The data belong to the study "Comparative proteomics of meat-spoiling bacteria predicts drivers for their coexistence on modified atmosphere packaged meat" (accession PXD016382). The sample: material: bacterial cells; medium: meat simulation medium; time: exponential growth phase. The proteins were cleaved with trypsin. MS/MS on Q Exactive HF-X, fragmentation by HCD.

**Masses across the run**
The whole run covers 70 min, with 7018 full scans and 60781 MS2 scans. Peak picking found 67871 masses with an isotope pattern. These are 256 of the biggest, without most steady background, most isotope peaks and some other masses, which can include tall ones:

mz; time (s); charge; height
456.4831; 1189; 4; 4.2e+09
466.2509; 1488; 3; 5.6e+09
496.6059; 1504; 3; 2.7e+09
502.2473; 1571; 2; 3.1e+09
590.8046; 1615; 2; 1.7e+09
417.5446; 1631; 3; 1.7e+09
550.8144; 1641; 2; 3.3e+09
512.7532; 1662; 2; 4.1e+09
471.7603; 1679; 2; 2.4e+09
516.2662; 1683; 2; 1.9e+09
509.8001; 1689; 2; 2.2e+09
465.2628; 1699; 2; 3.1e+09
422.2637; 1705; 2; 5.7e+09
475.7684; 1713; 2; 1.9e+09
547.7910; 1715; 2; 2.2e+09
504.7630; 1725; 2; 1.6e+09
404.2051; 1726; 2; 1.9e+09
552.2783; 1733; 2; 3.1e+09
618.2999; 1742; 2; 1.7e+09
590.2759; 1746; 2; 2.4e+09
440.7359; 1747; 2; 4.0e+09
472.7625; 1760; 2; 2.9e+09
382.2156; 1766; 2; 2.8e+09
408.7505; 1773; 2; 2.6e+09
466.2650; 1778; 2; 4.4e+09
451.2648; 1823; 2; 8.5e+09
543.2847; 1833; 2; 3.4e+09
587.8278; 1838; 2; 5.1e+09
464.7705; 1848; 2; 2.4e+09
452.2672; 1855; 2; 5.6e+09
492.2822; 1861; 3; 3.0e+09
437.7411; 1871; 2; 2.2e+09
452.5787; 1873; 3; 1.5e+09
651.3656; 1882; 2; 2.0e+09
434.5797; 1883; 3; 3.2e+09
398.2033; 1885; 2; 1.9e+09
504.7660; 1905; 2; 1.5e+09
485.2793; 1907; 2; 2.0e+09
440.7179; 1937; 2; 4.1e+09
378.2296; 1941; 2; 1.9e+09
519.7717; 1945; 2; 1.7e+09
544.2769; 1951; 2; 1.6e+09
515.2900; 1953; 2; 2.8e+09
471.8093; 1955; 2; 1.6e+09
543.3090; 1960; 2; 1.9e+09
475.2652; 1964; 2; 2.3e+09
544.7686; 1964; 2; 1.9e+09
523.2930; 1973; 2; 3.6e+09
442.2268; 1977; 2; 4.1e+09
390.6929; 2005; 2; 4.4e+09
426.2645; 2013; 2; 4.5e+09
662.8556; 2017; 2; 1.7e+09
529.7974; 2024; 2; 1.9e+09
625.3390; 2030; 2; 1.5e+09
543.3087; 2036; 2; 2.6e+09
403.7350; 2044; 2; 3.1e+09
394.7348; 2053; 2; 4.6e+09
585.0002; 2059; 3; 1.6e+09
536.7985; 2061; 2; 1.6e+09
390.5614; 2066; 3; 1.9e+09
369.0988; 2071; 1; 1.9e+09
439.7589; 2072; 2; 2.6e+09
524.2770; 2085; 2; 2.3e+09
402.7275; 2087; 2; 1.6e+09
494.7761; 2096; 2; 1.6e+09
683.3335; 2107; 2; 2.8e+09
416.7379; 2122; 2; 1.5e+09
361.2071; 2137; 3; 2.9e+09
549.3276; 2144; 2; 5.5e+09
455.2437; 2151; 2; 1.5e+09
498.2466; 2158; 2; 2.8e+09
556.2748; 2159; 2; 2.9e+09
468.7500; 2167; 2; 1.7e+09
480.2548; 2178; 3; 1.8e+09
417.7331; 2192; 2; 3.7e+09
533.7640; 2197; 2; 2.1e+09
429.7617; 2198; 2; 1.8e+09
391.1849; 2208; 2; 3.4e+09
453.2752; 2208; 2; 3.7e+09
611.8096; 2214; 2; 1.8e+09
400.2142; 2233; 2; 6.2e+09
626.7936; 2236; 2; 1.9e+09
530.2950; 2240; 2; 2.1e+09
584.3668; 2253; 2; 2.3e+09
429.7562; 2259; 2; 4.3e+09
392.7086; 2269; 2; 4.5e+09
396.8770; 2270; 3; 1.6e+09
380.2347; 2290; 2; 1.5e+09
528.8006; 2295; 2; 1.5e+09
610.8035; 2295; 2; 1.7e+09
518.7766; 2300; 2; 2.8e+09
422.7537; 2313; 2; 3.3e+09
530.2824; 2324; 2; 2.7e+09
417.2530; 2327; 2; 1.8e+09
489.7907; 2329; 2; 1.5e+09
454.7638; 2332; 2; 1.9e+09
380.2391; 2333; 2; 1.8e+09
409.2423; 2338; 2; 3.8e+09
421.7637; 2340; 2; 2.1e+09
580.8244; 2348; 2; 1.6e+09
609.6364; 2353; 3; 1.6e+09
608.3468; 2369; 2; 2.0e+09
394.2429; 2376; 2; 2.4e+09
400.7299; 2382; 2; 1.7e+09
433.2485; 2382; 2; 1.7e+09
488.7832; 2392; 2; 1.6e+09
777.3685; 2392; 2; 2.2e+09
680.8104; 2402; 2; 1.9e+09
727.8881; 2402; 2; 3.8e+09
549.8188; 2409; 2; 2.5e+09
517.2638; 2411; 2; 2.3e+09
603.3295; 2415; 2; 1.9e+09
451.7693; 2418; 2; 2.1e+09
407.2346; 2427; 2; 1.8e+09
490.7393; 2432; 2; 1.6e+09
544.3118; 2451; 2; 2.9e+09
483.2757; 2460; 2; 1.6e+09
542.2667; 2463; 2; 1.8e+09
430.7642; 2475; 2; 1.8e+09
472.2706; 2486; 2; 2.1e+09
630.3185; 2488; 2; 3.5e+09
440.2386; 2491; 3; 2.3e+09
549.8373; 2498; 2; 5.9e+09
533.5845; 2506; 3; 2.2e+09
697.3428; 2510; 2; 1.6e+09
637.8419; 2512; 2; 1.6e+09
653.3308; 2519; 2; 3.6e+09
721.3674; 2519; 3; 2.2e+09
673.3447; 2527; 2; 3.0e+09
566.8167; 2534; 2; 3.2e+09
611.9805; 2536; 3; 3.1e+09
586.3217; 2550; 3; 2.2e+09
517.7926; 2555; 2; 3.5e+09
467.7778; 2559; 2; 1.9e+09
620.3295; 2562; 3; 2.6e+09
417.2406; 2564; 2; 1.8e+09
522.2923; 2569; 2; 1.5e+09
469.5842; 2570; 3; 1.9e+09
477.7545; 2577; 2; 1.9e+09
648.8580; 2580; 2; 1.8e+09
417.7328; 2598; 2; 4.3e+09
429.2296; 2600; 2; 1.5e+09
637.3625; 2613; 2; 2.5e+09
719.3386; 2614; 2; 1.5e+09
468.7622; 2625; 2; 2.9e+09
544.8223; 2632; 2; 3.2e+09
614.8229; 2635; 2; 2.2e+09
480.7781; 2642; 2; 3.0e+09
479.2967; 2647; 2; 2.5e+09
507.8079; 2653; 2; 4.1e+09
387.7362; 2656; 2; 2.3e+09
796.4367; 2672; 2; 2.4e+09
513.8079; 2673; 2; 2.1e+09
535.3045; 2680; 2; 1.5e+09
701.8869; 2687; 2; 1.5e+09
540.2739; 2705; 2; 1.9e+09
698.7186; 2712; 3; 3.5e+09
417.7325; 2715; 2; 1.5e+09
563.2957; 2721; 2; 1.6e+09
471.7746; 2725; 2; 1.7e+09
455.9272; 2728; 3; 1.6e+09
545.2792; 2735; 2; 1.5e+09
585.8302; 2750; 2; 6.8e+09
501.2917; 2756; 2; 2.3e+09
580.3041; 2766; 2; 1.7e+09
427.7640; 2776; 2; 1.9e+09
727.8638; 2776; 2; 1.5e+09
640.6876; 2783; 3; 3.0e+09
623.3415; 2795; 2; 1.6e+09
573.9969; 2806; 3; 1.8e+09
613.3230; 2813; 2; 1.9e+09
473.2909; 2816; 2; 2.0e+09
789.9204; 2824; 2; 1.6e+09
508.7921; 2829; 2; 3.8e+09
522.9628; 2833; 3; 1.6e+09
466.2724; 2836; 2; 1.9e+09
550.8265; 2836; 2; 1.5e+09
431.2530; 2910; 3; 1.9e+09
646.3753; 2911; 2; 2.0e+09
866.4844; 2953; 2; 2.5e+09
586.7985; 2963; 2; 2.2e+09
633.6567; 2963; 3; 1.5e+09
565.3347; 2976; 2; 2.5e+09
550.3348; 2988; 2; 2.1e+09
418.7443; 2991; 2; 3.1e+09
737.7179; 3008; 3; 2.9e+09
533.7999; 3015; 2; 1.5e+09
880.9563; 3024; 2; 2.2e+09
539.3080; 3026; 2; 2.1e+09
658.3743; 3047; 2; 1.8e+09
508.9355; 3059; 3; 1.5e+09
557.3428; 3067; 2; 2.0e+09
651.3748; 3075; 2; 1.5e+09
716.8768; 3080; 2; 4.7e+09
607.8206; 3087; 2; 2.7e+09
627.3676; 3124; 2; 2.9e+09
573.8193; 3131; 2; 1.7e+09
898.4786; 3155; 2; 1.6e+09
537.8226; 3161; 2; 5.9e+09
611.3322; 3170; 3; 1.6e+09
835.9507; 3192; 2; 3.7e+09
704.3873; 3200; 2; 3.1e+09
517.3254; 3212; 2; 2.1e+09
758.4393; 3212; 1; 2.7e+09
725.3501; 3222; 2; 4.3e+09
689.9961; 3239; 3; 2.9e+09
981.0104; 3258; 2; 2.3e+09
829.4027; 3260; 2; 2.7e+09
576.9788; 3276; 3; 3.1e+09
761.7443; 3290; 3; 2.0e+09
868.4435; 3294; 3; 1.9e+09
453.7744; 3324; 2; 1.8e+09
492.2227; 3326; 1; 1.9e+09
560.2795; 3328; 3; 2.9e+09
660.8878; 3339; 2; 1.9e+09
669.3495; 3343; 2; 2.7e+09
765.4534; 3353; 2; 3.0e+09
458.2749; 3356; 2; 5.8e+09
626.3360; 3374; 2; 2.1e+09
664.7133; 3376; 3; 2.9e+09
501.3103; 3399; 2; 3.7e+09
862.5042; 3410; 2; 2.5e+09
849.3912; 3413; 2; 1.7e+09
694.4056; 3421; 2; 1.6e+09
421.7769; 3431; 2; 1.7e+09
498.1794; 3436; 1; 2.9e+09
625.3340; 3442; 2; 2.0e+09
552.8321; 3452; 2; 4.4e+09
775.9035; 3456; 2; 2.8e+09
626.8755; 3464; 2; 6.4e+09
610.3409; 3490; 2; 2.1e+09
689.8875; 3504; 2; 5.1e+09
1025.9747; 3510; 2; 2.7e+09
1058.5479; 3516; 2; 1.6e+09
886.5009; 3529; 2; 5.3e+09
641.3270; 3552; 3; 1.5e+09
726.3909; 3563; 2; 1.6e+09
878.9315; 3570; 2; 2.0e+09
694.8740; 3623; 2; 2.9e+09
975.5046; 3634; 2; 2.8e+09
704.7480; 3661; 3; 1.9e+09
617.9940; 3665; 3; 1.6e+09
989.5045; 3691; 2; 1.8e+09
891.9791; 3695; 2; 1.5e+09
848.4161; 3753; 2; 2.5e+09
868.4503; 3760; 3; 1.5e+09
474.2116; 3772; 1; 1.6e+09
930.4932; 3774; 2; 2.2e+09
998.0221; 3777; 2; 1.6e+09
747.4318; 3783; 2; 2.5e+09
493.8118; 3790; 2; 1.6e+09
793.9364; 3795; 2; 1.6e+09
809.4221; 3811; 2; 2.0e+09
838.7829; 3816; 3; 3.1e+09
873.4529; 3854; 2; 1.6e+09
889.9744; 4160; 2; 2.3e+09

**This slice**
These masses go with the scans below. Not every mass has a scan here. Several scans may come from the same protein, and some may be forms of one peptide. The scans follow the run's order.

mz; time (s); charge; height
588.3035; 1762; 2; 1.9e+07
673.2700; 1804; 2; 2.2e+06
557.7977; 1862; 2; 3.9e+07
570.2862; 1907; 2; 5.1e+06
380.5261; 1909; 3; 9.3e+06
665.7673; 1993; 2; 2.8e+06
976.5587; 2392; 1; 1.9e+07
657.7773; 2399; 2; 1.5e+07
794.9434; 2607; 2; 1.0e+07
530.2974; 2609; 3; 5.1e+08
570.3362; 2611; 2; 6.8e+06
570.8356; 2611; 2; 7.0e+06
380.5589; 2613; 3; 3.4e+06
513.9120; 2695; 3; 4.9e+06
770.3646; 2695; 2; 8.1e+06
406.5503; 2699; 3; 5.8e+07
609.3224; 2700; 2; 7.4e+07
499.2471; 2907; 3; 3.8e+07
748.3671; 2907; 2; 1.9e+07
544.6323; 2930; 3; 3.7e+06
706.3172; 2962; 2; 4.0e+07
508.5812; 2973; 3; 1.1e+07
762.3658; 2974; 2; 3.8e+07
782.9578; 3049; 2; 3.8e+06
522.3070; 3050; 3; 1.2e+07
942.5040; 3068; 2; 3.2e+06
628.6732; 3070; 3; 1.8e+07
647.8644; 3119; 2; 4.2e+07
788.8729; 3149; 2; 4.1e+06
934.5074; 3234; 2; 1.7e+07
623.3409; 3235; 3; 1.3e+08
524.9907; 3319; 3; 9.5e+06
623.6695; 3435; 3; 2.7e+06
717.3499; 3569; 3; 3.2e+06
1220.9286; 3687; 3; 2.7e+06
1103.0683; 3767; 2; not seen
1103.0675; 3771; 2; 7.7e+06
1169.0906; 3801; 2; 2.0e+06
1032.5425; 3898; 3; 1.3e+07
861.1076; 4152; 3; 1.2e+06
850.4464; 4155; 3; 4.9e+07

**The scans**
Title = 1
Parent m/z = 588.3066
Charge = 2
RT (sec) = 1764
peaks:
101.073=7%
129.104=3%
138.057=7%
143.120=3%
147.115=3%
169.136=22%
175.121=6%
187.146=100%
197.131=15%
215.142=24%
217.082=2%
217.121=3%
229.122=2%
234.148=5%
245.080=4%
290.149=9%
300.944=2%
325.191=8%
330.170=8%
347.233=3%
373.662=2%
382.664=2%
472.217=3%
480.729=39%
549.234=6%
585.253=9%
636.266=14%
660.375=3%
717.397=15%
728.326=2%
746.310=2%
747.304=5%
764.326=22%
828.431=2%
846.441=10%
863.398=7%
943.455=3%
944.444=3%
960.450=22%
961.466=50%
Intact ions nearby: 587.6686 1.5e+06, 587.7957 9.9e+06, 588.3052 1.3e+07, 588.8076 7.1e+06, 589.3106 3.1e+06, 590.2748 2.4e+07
Proposed peptides: {"TLDEGGQQLSK": "99%"}
Matched peaks:
ion	m/z
Imm-Q	101.073
y1-H2O	129.104
y1	147.115
a2	187.146
b2-H2O	197.131
b2	215.142
int. DE-CO	217.082
y2-NH3	217.121
int. LD	229.122
y2	234.148
int. DE	245.080
b3	330.170
y3	347.233
y6	660.375
y7	717.397
y8-H2O	828.431
y8	846.441
y9-H2O	943.455
y9-NH3	944.444
y9	961.466

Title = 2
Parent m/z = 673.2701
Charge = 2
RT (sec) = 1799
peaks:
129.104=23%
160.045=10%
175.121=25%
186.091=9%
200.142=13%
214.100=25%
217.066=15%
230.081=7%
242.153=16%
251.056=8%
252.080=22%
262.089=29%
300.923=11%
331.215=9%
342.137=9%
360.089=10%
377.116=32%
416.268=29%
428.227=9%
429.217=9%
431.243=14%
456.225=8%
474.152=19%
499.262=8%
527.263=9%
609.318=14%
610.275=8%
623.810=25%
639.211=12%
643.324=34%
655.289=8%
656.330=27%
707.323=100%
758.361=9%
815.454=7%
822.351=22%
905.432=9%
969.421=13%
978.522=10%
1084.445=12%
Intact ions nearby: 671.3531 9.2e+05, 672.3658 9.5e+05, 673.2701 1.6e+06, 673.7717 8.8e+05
Proposed peptides: {"M[Oxidation]NDFDPSNM[Oxidation]SR": "99%"}
Matched peaks:
ion	m/z
y1	175.121
b2	262.089
b3-NH3	360.089
b3	377.116
b5	639.211
y6-CH4SO	643.324
y6	707.323
y7	822.351
y8	969.421
y9	1084.445

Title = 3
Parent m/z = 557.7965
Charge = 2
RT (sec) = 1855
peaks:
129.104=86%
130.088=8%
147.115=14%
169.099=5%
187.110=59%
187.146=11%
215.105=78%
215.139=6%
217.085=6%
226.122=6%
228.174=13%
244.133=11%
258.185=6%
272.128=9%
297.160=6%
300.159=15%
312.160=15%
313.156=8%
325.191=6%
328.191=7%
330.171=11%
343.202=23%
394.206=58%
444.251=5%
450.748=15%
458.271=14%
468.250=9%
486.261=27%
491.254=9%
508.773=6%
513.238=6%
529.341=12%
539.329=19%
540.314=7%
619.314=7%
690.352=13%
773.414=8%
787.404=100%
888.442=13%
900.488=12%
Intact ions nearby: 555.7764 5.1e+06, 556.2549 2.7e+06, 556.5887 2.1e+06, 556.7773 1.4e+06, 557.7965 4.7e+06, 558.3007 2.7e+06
Proposed peptides: {"DVLPAQSEQK": "99%"}
Matched peaks:
ion	m/z
y1-H2O	129.104
y1-NH3	130.088
y1	147.115
int. PA	169.099
a2	187.110
b2	215.105
int. SE	217.085
int. PAQ	297.160
b3	328.191
y7^2+	394.206
y8^2+	450.748
y4	491.254
int. PAQSE	513.238
y5	619.314
y6	690.352
y7	787.404
y8	900.488

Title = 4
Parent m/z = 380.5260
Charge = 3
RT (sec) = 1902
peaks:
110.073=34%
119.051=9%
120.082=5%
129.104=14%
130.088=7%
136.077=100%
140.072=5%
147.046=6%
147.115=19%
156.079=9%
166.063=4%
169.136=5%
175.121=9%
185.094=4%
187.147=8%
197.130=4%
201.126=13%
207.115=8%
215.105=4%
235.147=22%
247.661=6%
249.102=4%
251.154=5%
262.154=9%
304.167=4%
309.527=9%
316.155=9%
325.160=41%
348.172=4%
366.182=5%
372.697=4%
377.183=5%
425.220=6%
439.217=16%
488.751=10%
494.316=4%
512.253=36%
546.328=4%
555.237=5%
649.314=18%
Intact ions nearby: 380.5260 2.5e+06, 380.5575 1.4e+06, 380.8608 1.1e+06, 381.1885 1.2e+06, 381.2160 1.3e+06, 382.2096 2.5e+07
Proposed peptides: {"YVDIHSSYR": "99%"}
Matched peaks:
ion	m/z
Imm-H	110.073
Imm-Y	136.077
y1	175.121
int. VD	215.105
a2	235.147
int. IH	251.154
y5-H2O^2+	316.155
y5^2+	325.160
int. DIH	366.182
y6-H2O^2+	372.697
y3	425.220
y7^2+	439.217
y8^2+	488.751
y4	512.253
y5	649.314

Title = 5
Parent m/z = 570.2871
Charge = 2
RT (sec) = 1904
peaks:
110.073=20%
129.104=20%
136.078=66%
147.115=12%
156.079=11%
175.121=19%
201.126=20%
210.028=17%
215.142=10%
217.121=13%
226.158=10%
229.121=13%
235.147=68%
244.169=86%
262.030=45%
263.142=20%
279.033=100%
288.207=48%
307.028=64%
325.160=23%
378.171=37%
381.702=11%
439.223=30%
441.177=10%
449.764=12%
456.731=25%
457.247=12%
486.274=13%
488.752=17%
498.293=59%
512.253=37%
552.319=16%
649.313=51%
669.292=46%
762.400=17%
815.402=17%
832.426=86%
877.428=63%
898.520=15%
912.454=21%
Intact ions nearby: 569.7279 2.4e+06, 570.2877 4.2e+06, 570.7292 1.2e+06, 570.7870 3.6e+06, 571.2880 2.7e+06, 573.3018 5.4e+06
The same neutral mass as scan 4, in a different charge state and at about the same time. Recurring here: that scan's y1, y4, y5, y5^2+ and y8^2+.
Proposed peptides: {"YVDIHSSYR": "99%"}
Matched peaks:
ion	m/z
Imm-H	110.073
Imm-Y	136.078
y1	175.121
a2	235.147
b2	263.142
y5^2+	325.160
b3	378.171
y6^2+	381.702
y8^2+	488.752
y4	512.253
y5	649.313
y6	762.400
y7	877.428

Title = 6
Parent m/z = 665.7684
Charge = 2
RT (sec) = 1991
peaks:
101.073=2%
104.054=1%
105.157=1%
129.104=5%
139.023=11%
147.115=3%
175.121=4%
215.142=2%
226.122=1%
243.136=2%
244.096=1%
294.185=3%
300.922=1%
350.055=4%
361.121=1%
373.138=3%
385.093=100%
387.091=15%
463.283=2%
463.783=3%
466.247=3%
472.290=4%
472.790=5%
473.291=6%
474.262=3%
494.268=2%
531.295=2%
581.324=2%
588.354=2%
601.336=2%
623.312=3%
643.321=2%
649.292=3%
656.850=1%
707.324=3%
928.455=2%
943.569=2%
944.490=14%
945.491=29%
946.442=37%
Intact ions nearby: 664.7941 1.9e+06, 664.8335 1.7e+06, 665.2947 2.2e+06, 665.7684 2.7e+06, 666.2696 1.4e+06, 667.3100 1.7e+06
Proposed peptides: unknown

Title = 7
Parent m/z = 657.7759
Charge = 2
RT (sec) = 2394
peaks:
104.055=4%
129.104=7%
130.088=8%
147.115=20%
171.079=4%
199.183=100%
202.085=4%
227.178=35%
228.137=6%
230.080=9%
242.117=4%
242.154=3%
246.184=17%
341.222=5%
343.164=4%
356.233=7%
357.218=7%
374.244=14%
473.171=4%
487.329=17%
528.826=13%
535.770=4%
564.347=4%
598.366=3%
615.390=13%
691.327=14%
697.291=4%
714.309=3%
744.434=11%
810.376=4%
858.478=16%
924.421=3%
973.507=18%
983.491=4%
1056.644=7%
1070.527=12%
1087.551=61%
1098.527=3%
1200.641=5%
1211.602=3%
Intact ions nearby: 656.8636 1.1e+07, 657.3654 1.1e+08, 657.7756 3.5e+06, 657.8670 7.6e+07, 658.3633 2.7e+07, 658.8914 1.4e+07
Proposed peptides: {"MNDFDPSNMSR picked at isotope +1": "55%"}
Matched peaks:
ion	m/z
Imm-M	104.055
y6	691.327

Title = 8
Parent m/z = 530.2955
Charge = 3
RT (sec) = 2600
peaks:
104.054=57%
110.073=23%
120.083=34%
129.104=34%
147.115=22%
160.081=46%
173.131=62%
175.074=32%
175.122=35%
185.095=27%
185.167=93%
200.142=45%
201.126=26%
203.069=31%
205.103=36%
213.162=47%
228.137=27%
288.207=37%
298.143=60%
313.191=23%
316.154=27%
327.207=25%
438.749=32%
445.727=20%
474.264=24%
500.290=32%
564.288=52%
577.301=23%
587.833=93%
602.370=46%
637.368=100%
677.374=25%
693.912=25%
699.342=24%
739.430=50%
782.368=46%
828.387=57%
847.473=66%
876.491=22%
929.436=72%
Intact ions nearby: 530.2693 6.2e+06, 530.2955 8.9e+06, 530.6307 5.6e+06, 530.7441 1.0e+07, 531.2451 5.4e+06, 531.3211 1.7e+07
Proposed peptides: {"DSLVNLAHHGASVIR": "99%"}
Matched peaks:
ion	m/z
Imm-H	110.073
a2	175.074
y1	175.122
b2	203.069
y2	288.207
b3-H2O	298.143
b3	316.154
int. LVN	327.207
y8^2+	438.749
y9^2+	474.264
y11^2+	587.833
y6	602.370
y12^2+	637.368
y13^2+	693.912
y7	739.430
y8	876.491

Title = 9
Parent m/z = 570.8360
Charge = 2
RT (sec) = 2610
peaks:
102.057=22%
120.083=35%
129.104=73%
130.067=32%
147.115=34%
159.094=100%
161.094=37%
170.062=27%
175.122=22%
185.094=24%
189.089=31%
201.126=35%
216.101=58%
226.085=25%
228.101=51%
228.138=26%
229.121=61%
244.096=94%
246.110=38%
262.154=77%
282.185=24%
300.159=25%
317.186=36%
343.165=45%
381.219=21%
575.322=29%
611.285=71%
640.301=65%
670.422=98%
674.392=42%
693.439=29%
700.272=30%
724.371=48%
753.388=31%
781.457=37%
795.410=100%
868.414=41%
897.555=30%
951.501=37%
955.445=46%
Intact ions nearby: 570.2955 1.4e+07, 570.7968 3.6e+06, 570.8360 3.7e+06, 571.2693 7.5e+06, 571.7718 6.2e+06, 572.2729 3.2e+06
Proposed peptides: {"LDAFAYAIKK picked at isotope +1": "35%"}
Matched peaks:
ion	m/z
Imm-F	120.083
y1	147.115
a2	201.126
b2	229.121
b3	300.159
y6	693.439

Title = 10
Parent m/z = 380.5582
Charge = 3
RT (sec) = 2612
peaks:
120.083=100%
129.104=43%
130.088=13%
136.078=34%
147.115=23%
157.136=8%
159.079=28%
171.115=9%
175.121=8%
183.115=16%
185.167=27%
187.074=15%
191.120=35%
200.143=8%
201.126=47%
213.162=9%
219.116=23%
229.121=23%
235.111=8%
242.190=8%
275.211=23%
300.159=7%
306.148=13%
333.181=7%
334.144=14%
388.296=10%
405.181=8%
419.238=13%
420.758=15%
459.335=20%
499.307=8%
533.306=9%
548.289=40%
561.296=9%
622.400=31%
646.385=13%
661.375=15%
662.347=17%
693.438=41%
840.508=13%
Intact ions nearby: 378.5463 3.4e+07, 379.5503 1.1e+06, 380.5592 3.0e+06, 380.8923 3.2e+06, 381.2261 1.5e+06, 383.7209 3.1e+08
Proposed peptides: {"LDAFAYAIKK": "99%"}
Matched peaks:
ion	m/z
Imm-F	120.083
y1-H2O	129.104
y1-NH3	130.088
Imm-Y	136.078
y1	147.115
int. DA-CO	159.079
int. DA	187.074
int. AF-CO	191.120
a2	201.126
int. AF	219.116
b2	229.121
int. AY	235.111
int. IK	242.190
y2	275.211
b3	300.159
int. AYA	306.148
int. DAF	334.144
y3	388.296
int. DAFA	405.181
int. AYAI	419.238
y7^2+	420.758
y4	459.335
y5	622.400
y6	693.438
y7	840.508

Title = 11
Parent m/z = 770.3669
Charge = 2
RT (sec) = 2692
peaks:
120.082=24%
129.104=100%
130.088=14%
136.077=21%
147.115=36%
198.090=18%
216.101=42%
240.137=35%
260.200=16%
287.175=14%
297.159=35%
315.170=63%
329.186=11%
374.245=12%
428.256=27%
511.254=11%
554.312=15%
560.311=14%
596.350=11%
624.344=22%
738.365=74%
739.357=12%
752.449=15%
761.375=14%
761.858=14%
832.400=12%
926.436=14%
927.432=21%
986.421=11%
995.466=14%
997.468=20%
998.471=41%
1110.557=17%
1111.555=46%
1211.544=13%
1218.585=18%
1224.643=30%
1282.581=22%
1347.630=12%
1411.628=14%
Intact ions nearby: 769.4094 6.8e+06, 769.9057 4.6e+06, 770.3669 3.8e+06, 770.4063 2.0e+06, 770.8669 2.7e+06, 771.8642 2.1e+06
Proposed peptides: {"KEASEYYDM[Oxidation]FLK": "99%"}
Matched peaks:
ion	m/z
Imm-F	120.082
y1-H2O	129.104
y1-NH3	130.088
Imm-Y	136.077
y1	147.115
b2-H2O	240.137
y2	260.200
b3	329.186
y4	554.312
parent-CH4SO^2+	738.365
parent-NH3^2+	761.858
y6	832.400
b8	986.421
y7	995.466
y9	1211.544
y10-CH4SO	1218.585
y10	1282.581
y11-CH4SO	1347.630
y11	1411.628
Probable second peptide in the scan: NTVIIATSNAGFSDK, 2+, precursor 769.40. Ions: b2 216.101, b3 315.170, b4 428.256, y9 926.436, y10 997.468, y11 1110.557

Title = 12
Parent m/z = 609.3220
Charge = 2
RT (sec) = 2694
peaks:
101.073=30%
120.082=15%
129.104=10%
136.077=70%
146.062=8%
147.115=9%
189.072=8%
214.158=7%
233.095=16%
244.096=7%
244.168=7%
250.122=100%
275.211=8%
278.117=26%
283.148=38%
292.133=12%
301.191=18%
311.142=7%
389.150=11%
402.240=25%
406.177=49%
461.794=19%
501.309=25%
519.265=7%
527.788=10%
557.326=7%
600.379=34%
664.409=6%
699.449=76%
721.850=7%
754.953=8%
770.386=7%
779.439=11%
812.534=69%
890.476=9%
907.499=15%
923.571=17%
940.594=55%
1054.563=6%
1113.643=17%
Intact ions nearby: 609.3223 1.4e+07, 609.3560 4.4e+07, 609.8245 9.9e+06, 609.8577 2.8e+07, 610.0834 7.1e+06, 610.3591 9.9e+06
Proposed peptides: {"YFQDFLEKK": "99%"}
Matched peaks:
ion	m/z
Imm-Q	101.073
Imm-F	120.082
y1-H2O	129.104
Imm-Y	136.077
y1	147.115
y2	275.211
a2	283.148
b2	311.142
y8^2+	527.788
y5	664.409
y6	779.439
y7-NH3	890.476
y7	907.499
y8	1054.563
Probable second peptide in the scan: NYQIVVVTGPK, 2+, precursor 609.36. Ions: y2 244.168, b2 278.117, y3 301.191, y4 402.240, b3 406.177, y5 501.309, b4 519.265, y6 600.379, y7 699.449, y8 812.534, y9 940.594

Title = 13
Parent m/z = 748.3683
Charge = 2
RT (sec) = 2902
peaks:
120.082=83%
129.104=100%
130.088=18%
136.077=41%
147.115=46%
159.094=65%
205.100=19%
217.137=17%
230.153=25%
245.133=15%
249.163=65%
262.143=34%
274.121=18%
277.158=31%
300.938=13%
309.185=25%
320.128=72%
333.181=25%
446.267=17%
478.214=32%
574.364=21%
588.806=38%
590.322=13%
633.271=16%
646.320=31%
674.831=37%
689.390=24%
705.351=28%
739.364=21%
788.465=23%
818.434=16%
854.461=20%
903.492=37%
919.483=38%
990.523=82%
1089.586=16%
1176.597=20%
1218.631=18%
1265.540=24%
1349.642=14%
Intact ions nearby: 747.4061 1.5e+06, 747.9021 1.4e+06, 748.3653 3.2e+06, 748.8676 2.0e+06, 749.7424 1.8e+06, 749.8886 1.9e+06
Proposed peptides: {"FGDWSDVDKLADK": "99%"}
Matched peaks:
ion	m/z
Imm-F	120.082
y1-H2O	129.104
y1-NH3	130.088
y1	147.115
Imm-W	159.094
b2	205.100
y2	262.143
int. WS	274.121
b3	320.128
y3	333.181
y4	446.267
y5	574.364
y10^2+	588.806
y11^2+	646.320
y12^2+	674.831
y6	689.390
parent-H2O^2+	739.364
y7	788.465
y8	903.492
y9	990.523
y10	1176.597

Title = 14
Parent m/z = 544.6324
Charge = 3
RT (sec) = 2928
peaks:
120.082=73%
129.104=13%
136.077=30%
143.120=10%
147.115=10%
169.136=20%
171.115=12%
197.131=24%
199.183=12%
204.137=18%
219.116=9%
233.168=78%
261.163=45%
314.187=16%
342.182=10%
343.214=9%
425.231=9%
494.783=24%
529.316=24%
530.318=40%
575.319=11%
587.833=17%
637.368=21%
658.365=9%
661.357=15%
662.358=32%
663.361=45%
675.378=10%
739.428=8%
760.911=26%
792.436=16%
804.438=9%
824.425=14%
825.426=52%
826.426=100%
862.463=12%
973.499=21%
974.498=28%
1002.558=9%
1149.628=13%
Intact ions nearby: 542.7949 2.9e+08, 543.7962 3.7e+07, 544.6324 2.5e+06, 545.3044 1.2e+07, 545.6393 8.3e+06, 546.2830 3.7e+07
Proposed peptides: none found

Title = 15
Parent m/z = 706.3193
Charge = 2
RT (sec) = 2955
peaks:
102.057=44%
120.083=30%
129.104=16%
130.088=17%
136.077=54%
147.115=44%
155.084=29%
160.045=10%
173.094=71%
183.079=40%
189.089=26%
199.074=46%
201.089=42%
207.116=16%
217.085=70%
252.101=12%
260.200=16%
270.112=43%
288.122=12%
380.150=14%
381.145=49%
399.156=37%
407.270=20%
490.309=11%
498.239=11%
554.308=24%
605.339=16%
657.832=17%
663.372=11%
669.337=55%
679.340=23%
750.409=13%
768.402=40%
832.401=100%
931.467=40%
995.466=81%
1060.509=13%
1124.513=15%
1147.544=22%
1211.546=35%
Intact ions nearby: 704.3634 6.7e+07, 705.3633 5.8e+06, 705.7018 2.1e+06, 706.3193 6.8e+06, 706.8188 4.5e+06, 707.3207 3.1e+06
Relative to scan 11, this peptide measures about 128.10 Da lighter. The peaks in common include scan 11's y1, y2, y4, y6, y7 and y9. Shifted by that mass: scan 11's b3 to 201.089 (b2 here).
Proposed peptides: {"EASEYYDM[Oxidation]FLK": "99%"}
Matched peaks:
ion	m/z
a1	102.057
Imm-F	120.083
y1-H2O	129.104
y1-NH3	130.088
Imm-Y	136.077
y1	147.115
a2	173.094
b2-H2O	183.079
int. SE-CO	189.089
int. SE-H2O	199.074
b2	201.089
int. SE	217.085
y2	260.200
b3-H2O	270.112
b3	288.122
int. SEY	380.150
b4-H2O	399.156
y3	407.270
y4-CH4SO	490.309
y7^2+	498.239
y4	554.308
y5-CH4SO	605.339
y5	669.337
y6-CH4SO	768.402
y6	832.401
y7-CH4SO	931.467
y7	995.466
y8-CH4SO	1060.509
y8	1124.513
y9-CH4SO	1147.544
y9	1211.546

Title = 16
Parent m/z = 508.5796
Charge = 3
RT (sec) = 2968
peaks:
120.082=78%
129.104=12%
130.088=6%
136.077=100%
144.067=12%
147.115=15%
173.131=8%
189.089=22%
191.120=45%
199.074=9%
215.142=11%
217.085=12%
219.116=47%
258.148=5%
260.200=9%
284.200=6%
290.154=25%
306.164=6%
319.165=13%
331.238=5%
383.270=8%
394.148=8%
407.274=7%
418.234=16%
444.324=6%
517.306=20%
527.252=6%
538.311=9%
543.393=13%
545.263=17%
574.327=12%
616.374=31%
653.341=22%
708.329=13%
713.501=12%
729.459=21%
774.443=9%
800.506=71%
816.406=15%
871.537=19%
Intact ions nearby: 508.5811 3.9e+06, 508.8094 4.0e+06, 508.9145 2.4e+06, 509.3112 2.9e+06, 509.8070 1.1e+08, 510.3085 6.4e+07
Against scan 11, this peptide measures about 16.00 Da lighter. Recurring here: scan 11's y1 and y2. Moved by the same mass: scan 11's y4 to 538.311, y6 to 816.406.
Proposed peptides: {"KEASEYYDMFLK": "99%"}
Matched peaks:
ion	m/z
Imm-F	120.082
y1-H2O	129.104
y1-NH3	130.088
Imm-Y	136.077
y1	147.115
b2	258.148
y2	260.200
int. DMF	394.148
y3	407.274
b5-H2O	527.252
y4	538.311
b5	545.263
y5	653.341
b6	708.329
y6	816.406

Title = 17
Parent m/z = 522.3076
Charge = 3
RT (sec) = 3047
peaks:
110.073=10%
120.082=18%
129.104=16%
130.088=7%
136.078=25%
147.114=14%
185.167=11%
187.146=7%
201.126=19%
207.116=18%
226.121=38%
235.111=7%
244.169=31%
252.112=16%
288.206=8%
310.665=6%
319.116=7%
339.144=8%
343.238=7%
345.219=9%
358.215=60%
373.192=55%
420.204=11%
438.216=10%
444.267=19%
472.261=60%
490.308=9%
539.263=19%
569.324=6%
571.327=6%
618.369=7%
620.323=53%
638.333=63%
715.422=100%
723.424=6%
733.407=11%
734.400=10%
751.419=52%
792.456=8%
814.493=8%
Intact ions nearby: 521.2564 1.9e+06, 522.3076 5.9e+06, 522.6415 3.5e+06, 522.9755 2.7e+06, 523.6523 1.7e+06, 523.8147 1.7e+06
Proposed peptides: {"NHSVTVLVPQFVPK": "99%"}
Matched peaks:
ion	m/z
Imm-H	110.073
Imm-F	120.082
y1-H2O	129.104
y1-NH3	130.088
y1	147.114
int. VT	201.126
int. PQ	226.121
y2	244.169
b2	252.112
b6-H2O^2+	310.665
b3	339.144
y3	343.238
y6^2+	358.215
int. PQF	373.192
b4-H2O	420.204
b4	438.216
int. VPQF	472.261
y4	490.308
b5	539.263
y5	618.369
b6-H2O	620.323
b6	638.333
y6	715.422
a7	723.424
b7-H2O	733.407
b7	751.419
y7	814.493

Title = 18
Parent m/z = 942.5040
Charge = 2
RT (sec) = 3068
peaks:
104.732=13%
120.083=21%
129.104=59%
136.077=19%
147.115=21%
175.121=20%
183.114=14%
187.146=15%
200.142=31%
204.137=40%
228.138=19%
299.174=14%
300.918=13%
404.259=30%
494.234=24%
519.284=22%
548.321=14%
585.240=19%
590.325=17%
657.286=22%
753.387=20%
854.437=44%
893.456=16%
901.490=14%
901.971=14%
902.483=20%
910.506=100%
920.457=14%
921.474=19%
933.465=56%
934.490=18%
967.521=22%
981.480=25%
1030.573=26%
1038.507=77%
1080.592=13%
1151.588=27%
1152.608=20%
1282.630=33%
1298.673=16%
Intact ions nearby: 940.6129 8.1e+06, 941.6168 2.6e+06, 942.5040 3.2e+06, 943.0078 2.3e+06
Proposed peptides: {"KLTNEAM[Oxidation]LITYADSLGK": "99%"}
Matched peaks:
ion	m/z
y1-H2O	129.104
Imm-Y	136.077
y1	147.115
y2	204.137
y4	404.259
y5	519.284
y6	590.325
y7	753.387
y8	854.437
parent-CH4SO^2+	910.506
y9	967.521
b9	1030.573
y12	1298.673

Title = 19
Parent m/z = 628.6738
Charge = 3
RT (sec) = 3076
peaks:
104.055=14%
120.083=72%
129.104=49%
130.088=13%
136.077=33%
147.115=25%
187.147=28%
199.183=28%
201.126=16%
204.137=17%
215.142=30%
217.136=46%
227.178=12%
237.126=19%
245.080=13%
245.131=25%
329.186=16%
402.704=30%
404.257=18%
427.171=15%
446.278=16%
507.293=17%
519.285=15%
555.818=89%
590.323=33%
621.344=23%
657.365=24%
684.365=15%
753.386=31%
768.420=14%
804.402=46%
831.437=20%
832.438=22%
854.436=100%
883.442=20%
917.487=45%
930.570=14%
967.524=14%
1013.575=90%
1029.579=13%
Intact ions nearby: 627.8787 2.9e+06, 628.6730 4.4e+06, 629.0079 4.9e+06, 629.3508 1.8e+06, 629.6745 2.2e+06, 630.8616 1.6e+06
Same neutral mass as scan 18, in a different charge state and at about the same time. Shared peaks include that scan's y1, y2, y4, y5, y6, y7, y8 and y9.
Proposed peptides: {"KLTNEAM[Oxidation]LITYADSLGK": "99%"}
Matched peaks:
ion	m/z
Imm-M	104.055
y1-H2O	129.104
y1-NH3	130.088
Imm-Y	136.077
y1	147.115
y2	204.137
b6^2+	329.186
b7^2+	402.704
y4	404.257
y5	519.285
y6	590.323
b6	657.365
y7	753.386
b7	804.402
y8	854.436
b8	917.487
y9	967.524

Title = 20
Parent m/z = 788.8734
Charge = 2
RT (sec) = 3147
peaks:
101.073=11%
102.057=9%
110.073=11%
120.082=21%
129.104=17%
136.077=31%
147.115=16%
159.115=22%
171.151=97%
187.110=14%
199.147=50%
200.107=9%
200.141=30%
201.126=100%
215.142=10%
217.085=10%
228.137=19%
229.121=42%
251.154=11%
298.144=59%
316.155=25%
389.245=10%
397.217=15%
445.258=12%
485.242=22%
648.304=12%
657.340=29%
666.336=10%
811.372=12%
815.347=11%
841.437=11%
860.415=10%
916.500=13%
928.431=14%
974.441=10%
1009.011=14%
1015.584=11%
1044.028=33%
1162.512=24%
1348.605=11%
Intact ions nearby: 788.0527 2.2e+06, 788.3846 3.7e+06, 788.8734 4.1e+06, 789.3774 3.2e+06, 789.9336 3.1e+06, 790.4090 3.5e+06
Proposed peptides: {"DISVSTYYYHLSE": "99%"}
Matched peaks:
ion	m/z
Imm-E	102.057
Imm-H	110.073
Imm-Y	136.077
int. SV-CO	159.115
int. SV	187.110
a2	201.126
y2-H2O	217.085
b2	229.121
int. HL	251.154
b3-H2O	298.144
b3	316.155
b4-H2O	397.217
y4	485.242
y5	648.304
y6	811.372
y7	974.441
y9	1162.512
y11	1348.605

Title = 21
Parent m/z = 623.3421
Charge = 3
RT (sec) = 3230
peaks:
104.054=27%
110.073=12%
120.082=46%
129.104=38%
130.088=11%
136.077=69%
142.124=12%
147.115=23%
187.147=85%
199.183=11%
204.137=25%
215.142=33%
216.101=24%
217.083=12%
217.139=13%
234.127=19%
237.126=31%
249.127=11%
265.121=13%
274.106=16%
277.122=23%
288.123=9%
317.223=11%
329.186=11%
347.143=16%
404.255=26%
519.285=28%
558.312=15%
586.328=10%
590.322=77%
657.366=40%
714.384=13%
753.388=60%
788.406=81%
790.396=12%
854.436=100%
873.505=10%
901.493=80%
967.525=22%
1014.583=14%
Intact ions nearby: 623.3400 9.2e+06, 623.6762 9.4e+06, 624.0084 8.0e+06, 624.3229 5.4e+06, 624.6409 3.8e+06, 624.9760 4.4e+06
Against scan 18, the neutral mass is about 15.99 Da lighter. Shared peaks include scan 18's y1, y2, y4, y5, y6, y7, y8 and y9. Moved by the same mass: that scan's b9 to 1014.583.
Proposed peptides: {"KLTNEAMLITYADSLGK": "99%"}
Matched peaks:
ion	m/z
Imm-M	104.054
y1-H2O	129.104
y1-NH3	130.088
Imm-Y	136.077
y1	147.115
int. LT-CO	187.147
y2	204.137
int. LT	215.142
int. TN	216.101
int. TY-CO	237.126
int. TY	265.121
int. ADS	274.106
y3	317.223
b6^2+	329.186
y4	404.255
y5	519.285
b10^2+	558.312
b5	586.328
y6	590.322
b6	657.366
y7	753.388
b7	788.406
y8	854.436
b8	901.493
y9	967.525
b9	1014.583

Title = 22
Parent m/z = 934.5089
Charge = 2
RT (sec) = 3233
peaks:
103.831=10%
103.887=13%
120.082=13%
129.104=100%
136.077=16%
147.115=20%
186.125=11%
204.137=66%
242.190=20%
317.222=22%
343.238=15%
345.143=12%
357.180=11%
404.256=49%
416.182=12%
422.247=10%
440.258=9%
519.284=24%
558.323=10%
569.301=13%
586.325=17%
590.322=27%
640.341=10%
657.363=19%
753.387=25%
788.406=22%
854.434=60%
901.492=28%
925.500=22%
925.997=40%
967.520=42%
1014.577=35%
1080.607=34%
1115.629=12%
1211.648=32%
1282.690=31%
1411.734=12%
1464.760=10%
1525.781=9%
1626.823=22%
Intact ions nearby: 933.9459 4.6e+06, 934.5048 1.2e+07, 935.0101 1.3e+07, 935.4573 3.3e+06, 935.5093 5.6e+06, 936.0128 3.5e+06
The same neutral mass as scan 21, in a different charge state and at about the same time. The peaks in common include scan 21's y2, y3, y4, y5, y6, y7, y8 and y9.
Proposed peptides: {"KLTNEAMLITYADSLGK": "99%"}
Matched peaks:
ion	m/z
y1-H2O	129.104
Imm-Y	136.077
y1	147.115
y2-H2O	186.125
y2	204.137
b2	242.190
y3	317.222
b3	343.238
int. TNE	345.143
y4	404.256
int. TNEA	416.182
b4-NH3	440.258
y5	519.284
b5-NH3	569.301
b5	586.325
y6	590.322
b6-NH3	640.341
b6	657.363
y7	753.387
b7	788.406
y8	854.434
b8	901.492
parent-H2O^2+	925.500
parent-NH3^2+	925.997
y9	967.520
b9	1014.577
y10	1080.607
b10	1115.629
y11	1211.648
y12	1282.690
y13	1411.734
b13	1464.760
y14	1525.781
y15	1626.823

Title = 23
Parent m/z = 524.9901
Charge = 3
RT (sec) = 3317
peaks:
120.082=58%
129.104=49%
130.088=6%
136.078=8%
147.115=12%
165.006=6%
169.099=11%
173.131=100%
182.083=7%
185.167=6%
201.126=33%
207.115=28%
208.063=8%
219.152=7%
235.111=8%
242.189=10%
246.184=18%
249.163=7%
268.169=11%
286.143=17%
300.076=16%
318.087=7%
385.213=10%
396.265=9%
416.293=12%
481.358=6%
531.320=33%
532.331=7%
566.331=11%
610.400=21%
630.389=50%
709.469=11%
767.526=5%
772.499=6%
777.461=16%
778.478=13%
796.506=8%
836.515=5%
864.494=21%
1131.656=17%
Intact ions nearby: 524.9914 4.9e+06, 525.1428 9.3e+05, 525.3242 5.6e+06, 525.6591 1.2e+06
Proposed peptides: {"SIIKPAVSFVDAVVK": "99%"}
Matched peaks:
ion	m/z
Imm-F	120.082
y1-H2O	129.104
y1-NH3	130.088
y1	147.115
int. PA	169.099
y3^2+	173.131
b2	201.126
int. SF-CO	207.115
int. SF	235.111
int. IK	242.189
y2	246.184
int. PAV	268.169
int. VDA	286.143
int. VDAV	385.213
int. KPAV	396.265
y4	416.293
y5	531.320
y11^2+	566.331
b6	610.400
y6	630.389
b7	709.469
y7	777.461
b8	796.506
y8	864.494
y11	1131.656

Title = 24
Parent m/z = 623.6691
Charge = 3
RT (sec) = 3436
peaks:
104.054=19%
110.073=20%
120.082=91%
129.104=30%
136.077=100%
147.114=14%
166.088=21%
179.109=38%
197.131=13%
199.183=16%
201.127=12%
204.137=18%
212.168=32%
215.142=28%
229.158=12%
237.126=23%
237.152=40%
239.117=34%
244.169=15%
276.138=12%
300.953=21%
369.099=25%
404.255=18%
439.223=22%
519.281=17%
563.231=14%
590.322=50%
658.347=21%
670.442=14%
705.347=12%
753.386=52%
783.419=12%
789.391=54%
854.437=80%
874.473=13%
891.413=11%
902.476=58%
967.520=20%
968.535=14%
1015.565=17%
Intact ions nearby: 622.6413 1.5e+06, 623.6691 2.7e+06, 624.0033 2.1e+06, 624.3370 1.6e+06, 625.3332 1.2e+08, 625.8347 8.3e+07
Compared with scan 21, the neutral mass is about 0.98 Da heavier. The peaks in common include that scan's y1, y2, y4, y5, y6, y7, y8 and y9. Moved by the same mass: that scan's b6 to 658.347, b7 to 789.391, b8 to 902.476, b9 to 1015.565.
Proposed peptides: {"KLTN[Deamidated]EAMLITYADSLGK": "90%"}
Matched peaks:
ion	m/z
Imm-M	104.054
y1-H2O	129.104
Imm-Y	136.077
y1	147.114
int. LT-H2O	197.131
int. SL	201.127
y2	204.137
int. LT	215.142
y4	404.255
y5	519.281
y6	590.322
b6	658.347
y7	753.386
b7	789.391
y8	854.437
b8	902.476
y9	967.520
b9	1015.565

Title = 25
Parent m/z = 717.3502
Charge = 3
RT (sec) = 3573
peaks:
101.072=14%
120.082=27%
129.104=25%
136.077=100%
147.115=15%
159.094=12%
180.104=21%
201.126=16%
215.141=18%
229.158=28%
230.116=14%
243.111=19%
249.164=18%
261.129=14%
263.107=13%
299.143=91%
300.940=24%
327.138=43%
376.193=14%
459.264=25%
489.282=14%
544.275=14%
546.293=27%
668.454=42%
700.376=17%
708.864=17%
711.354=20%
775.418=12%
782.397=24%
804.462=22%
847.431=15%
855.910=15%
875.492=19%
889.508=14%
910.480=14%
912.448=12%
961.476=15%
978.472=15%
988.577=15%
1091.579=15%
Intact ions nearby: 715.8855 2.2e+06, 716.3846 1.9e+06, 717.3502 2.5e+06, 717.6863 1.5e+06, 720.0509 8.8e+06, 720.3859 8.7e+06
Proposed peptides: {"YYLM[Oxidation]FDFMLNHISPQSK": "95%", "YYLMFDFM[Oxidation]LNHISPQSK": "5%"}
The fragments leave the site open.
Matched peaks for the leading candidate:
ion	m/z
Imm-Q	101.072
Imm-F	120.082
y1-H2O	129.104
Imm-Y	136.077
y1	147.115
int. IS	201.126
int. LM[Oxidation]	261.129
int. FD	263.107
a2	299.143
b2	327.138
y4	459.264
y5	546.293
y12^2+	708.864
parent-H2O^3+	711.354
y13^2+	782.397
y14^2+	855.910
y8	910.480
y15^2+	912.448

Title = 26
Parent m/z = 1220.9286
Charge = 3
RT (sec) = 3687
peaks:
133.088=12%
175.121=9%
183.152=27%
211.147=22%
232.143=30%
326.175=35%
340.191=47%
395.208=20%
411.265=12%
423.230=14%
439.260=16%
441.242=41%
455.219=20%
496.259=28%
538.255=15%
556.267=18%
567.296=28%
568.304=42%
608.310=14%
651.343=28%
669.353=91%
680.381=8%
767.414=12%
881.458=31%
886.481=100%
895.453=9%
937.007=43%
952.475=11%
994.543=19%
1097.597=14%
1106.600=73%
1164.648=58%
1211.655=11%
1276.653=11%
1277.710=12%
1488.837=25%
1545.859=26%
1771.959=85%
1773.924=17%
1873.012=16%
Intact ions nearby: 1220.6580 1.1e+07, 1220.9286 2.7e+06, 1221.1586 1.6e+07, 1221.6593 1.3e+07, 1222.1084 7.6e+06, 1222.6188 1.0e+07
Proposed peptides: unidentified

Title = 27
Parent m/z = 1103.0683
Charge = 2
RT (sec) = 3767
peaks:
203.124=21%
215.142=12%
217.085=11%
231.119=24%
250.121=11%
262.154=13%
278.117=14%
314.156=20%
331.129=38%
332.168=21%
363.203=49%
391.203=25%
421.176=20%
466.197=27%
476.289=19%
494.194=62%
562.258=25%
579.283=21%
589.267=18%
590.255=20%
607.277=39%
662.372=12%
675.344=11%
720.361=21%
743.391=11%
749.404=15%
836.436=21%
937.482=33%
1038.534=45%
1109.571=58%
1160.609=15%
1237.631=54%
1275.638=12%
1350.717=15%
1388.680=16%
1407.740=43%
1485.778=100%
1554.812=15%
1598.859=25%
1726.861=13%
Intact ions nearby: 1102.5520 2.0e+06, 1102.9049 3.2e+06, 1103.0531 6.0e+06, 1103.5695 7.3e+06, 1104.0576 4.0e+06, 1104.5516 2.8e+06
Proposed peptides: {"SENYILPIDGNWTVEDIVK": "90%"}
Matched peaks:
ion	m/z
b2	217.085
b3	331.129
int. NYI	391.203
a4	466.197
b4	494.194
a5	579.283
b5-H2O	589.267
b5-NH3	590.255
b5	607.277
b6	720.361
y13^2+	743.391
y10	1160.609
y11	1275.638
y13	1485.778
y14	1598.859
Probable second peptide in the scan: MVTFGDFGLQATTSSWITSR, 2+, precursor 1103.05. Ions: b2 231.119, y2 262.154, b3 332.168, y3 363.203, y4 476.289, y5 662.372, y6 749.404, y7 836.436, y8 937.482, y9 1038.534, y10 1109.571, y11 1237.631, y12 1350.717, y13 1407.740, y14 1554.812, y16 1726.861

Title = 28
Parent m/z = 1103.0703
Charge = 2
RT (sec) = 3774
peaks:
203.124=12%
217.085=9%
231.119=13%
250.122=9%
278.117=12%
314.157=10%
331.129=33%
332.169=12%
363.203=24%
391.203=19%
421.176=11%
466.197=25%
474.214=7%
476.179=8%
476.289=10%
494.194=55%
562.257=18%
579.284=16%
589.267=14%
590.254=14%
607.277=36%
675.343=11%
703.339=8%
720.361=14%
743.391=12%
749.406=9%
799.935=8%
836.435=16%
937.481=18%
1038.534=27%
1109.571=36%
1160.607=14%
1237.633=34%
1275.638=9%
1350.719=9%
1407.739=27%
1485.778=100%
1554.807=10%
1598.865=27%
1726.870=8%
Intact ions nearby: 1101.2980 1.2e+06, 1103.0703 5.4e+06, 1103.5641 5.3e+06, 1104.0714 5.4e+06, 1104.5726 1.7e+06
The same precursor as scan 27 and at about the same time. The peaks in common include scan 27's b4, b5, b6, y10, y11, y13, y13^2+ and y14.
Proposed peptides: {"SENYILPIDGNWTVEDIVK": "90%"}
Matched peaks:
ion	m/z
b2	217.085
int. NY-CO	250.122
int. NY	278.117
b3	331.129
int. NYI	391.203
a4	466.197
b4-H2O	476.179
b4	494.194
a5	579.284
b5-H2O	589.267
b5-NH3	590.254
b5	607.277
b6-NH3	703.339
b6	720.361
y13^2+	743.391
y14^2+	799.935
y10	1160.607
y11	1275.638
y13	1485.778
y14	1598.865
Probable second peptide in the scan: MVTFGDFGLQATTSSWITSR, 2+, precursor 1103.05. Ions: b2 231.119, b3 332.169, y3 363.203, y4 476.289, y6 749.406, y7 836.435, y8 937.481, y9 1038.534, y10 1109.571, y11 1237.633, y12 1350.719, y13 1407.739, y14 1554.807, y16 1726.870

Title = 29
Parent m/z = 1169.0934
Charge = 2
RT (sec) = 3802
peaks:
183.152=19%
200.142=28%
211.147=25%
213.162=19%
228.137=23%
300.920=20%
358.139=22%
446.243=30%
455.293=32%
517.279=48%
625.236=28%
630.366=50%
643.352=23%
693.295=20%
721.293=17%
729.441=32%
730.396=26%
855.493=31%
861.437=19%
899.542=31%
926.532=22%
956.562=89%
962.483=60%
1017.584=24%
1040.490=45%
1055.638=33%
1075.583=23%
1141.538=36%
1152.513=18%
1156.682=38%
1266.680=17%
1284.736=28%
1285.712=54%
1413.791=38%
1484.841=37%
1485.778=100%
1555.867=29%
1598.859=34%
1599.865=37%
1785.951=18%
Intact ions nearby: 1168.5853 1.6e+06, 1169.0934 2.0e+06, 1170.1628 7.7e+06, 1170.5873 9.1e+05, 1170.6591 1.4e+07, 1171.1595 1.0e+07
Proposed peptides: {"MSENYILPIDGNWTVEDIVK picked at isotope +1": "55%"}
Matched peaks:
ion	m/z
b5	625.236
b6-NH3	721.293
y13	1485.778
y14	1598.859
y14 iso1	1599.865

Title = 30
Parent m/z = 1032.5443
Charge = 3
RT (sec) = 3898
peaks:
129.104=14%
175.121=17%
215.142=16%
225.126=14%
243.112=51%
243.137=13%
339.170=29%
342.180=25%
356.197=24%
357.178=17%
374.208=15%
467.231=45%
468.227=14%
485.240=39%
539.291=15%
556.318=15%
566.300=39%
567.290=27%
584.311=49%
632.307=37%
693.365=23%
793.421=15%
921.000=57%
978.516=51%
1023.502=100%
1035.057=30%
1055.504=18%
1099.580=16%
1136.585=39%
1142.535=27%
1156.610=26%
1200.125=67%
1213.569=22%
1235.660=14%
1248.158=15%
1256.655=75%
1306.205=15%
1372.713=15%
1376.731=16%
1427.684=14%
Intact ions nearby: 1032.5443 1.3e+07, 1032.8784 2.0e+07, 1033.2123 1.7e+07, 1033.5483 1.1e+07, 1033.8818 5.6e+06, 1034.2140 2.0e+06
Proposed peptides: {"ELNQVLSNELN[Deamidated]GVVGGVHVLPFFPSTGDR": "99%"}
Matched peaks:
ion	m/z
y1	175.121
a2	215.142
b2-H2O	225.126
int. NQ	243.112
b2	243.137
b3-H2O	339.170
int. NQV	342.180
int. LNQ	356.197
b3	357.178
b4-H2O	467.231
b4	485.240
a5	556.318
b5-H2O	566.300
b5-NH3	567.290
b5	584.311
y6	632.307
y15^2+	793.421
y18^2+	921.000
y19^2+	978.516
y9	1023.502
y20^2+	1035.057
y21^2+	1099.580
y10	1136.585
y22^2+	1156.610
y23^2+	1200.125
y11	1235.660
y24-NH3^2+	1248.158
y24^2+	1256.655
y25^2+	1306.205
y12	1372.713

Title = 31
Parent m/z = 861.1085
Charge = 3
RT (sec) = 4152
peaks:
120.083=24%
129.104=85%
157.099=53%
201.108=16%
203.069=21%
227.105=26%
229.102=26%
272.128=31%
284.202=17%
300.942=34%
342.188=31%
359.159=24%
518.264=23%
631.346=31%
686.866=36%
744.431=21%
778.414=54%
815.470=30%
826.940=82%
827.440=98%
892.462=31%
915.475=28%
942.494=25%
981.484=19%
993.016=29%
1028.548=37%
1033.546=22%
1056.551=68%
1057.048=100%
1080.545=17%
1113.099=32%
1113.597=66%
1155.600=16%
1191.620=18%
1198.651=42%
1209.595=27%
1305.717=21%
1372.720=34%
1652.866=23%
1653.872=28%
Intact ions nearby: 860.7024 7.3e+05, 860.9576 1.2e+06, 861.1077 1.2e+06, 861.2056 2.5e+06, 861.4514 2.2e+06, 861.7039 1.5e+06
Proposed peptides: {"KLDTNDFFVEPEIW[Dioxidation]AILDEVR": "40%"}
Matched peaks:
ion	m/z
Imm-F	120.083
y4	518.264
y5	631.346
y11^2+	686.866
y6	744.431
y7	815.470
b8	981.484
y8	1033.546
b9	1080.545
b10	1209.595
y11	1372.720

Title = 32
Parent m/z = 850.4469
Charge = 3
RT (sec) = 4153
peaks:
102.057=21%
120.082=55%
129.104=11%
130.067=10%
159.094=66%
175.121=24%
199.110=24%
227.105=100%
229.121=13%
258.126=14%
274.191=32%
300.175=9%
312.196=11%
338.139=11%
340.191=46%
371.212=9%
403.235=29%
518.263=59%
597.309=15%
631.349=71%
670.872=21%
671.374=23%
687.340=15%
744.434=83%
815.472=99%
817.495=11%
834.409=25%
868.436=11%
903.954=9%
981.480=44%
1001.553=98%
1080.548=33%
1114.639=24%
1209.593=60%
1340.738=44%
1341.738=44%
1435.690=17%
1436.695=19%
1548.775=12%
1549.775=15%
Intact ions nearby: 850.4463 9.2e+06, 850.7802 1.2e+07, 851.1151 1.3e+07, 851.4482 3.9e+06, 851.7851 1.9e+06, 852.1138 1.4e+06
Proposed peptides: {"KLDTNDFFVEPEIWAILDEVR": "99%"}
Matched peaks:
ion	m/z
Imm-E	102.057
Imm-F	120.082
Imm-W	159.094
y1	175.121
int. EP-CO	199.110
int. EP	227.105
int. LD	229.121
int. WA	258.126
y2	274.191
int. IW	300.175
b3-NH3	340.191
int. IWA	371.212
y3	403.235
y4	518.263
int. PEIWA	597.309
y5	631.349
y11^2+	670.872
y11^2+ iso1	671.374
b6	687.340
y6	744.434
y7	815.472
b7	834.409
b8	981.480
y8	1001.553
b9	1080.548
y9	1114.639
b10	1209.593
y11	1340.738
y11 iso1	1341.738
b12	1435.690
b12 iso1	1436.695
b13	1548.775
b13 iso1	1549.775

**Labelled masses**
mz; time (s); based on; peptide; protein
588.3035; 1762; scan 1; TLDEGGQQLSK; APC family permease (A0AB35G148)
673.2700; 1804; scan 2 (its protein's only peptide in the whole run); M[Oxidation]NDFDPSNM[Oxidation]SR; Peptidoglycan-binding protein LysM (A0AB35G0Y0) (rests on one peptide)
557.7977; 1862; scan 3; DVLPAQSEQK; UPF0223 family protein (A0AB35FWT0)
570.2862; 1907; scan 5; YVDIHSSYR; APC family permease (A0AB35G148)
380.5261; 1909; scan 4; YVDIHSSYR; APC family permease (A0AB35G148)
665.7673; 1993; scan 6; unassigned; -
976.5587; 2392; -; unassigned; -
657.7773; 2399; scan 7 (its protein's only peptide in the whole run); MNDFDPSNMSR picked at isotope +1 (uncertain); Peptidoglycan-binding protein LysM (A0AB35G0Y0), if the peptide is right (rests on one peptide)
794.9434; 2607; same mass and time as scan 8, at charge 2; DSLVNLAHHGASVIR; Sucrose phosphorylase (A0ABM9V2F9)
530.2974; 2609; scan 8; DSLVNLAHHGASVIR; Sucrose phosphorylase (A0ABM9V2F9)
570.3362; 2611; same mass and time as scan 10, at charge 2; LDAFAYAIKK; Sucrose phosphorylase (A0ABM9V2F9)
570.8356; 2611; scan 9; LDAFAYAIKK picked at isotope +1 (only a guess); Sucrose phosphorylase (A0ABM9V2F9), if the peptide is right
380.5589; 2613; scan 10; LDAFAYAIKK; Sucrose phosphorylase (A0ABM9V2F9)
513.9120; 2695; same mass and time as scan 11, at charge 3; KEASEYYDM[Oxidation]FLK; Sucrose phosphorylase (A0ABM9V2F9)
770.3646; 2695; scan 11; KEASEYYDM[Oxidation]FLK; Sucrose phosphorylase (A0ABM9V2F9)
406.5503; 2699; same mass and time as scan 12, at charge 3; YFQDFLEKK; Sucrose phosphorylase (A0ABM9V2F9)
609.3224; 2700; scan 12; YFQDFLEKK; Sucrose phosphorylase (A0ABM9V2F9)
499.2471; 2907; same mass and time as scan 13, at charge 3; FGDWSDVDKLADK; Sucrose phosphorylase (A0ABM9V2F9)
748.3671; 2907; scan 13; FGDWSDVDKLADK; Sucrose phosphorylase (A0ABM9V2F9)
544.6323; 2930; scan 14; unassigned; -
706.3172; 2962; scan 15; EASEYYDM[Oxidation]FLK; Sucrose phosphorylase (A0ABM9V2F9)
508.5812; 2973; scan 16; KEASEYYDMFLK; Sucrose phosphorylase (A0ABM9V2F9)
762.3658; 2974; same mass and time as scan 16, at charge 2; KEASEYYDMFLK; Sucrose phosphorylase (A0ABM9V2F9)
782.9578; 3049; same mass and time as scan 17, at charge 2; NHSVTVLVPQFVPK; APC family permease (A0AB35G148)
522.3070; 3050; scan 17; NHSVTVLVPQFVPK; APC family permease (A0AB35G148)
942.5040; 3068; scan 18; KLTNEAM[Oxidation]LITYADSLGK; Sucrose phosphorylase (A0ABM9V2F9)
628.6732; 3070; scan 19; KLTNEAM[Oxidation]LITYADSLGK; Sucrose phosphorylase (A0ABM9V2F9)
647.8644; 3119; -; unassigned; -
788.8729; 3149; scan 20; DISVSTYYYHLSE; APC family permease (A0AB35G148)
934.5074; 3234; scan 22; KLTNEAMLITYADSLGK; Sucrose phosphorylase (A0ABM9V2F9)
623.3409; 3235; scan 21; KLTNEAMLITYADSLGK; Sucrose phosphorylase (A0ABM9V2F9)
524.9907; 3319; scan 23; SIIKPAVSFVDAVVK; APC family permease (A0AB35G148)
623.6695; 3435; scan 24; KLTN[Deamidated]EAMLITYADSLGK; Sucrose phosphorylase (A0ABM9V2F9)
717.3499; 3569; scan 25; YYLM[Oxidation]FDFMLNHISPQSK (site uncertain); Sucrose phosphorylase (A0ABM9V2F9)
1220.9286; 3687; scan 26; unassigned; -
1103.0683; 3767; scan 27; SENYILPIDGNWTVEDIVK; UPF0223 family protein (A0AB35FWT0)
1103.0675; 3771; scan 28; SENYILPIDGNWTVEDIVK; UPF0223 family protein (A0AB35FWT0)
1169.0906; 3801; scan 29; MSENYILPIDGNWTVEDIVK picked at isotope +1 (uncertain); UPF0223 family protein (A0AB35FWT0), if the peptide is right
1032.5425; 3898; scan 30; ELNQVLSNELN[Deamidated]GVVGGVHVLPFFPSTGDR; Sucrose phosphorylase (A0ABM9V2F9)
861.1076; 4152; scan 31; KLDTNDFFVEPEIW[Dioxidation]AILDEVR (only a guess); Sucrose phosphorylase (A0ABM9V2F9), if the peptide is right
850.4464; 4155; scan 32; KLDTNDFFVEPEIWAILDEVR; Sucrose phosphorylase (A0ABM9V2F9)

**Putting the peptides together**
- Scans 1, 4, 5, 17, 20 and 23: 5 peptides of APC family permease (KII88_08885, A0AB35G148). These scans cover residues 16-26, 536-559, 565-578 and 602-614 of its 614 residues.
- Scans 3, 27 and 28: 2 peptides of UPF0223 family protein (KII88_00825, A0AB35FWT0). These scans cover residues 2-20 and 50-59 of its 90 residues. Scan 29 may belong here too.
- Scans 8, 10, 11, 12, 13, 15, 16, 18, 19, 21, 22, 24, 25, 30 and 32: 10 peptides of Sucrose phosphorylase (C122C_0456, A0ABM9V2F9). These scans cover residues 3-19, 23-51, 65-114 and 178-222 of its 483 residues. Scans 9 and 31 may belong here too.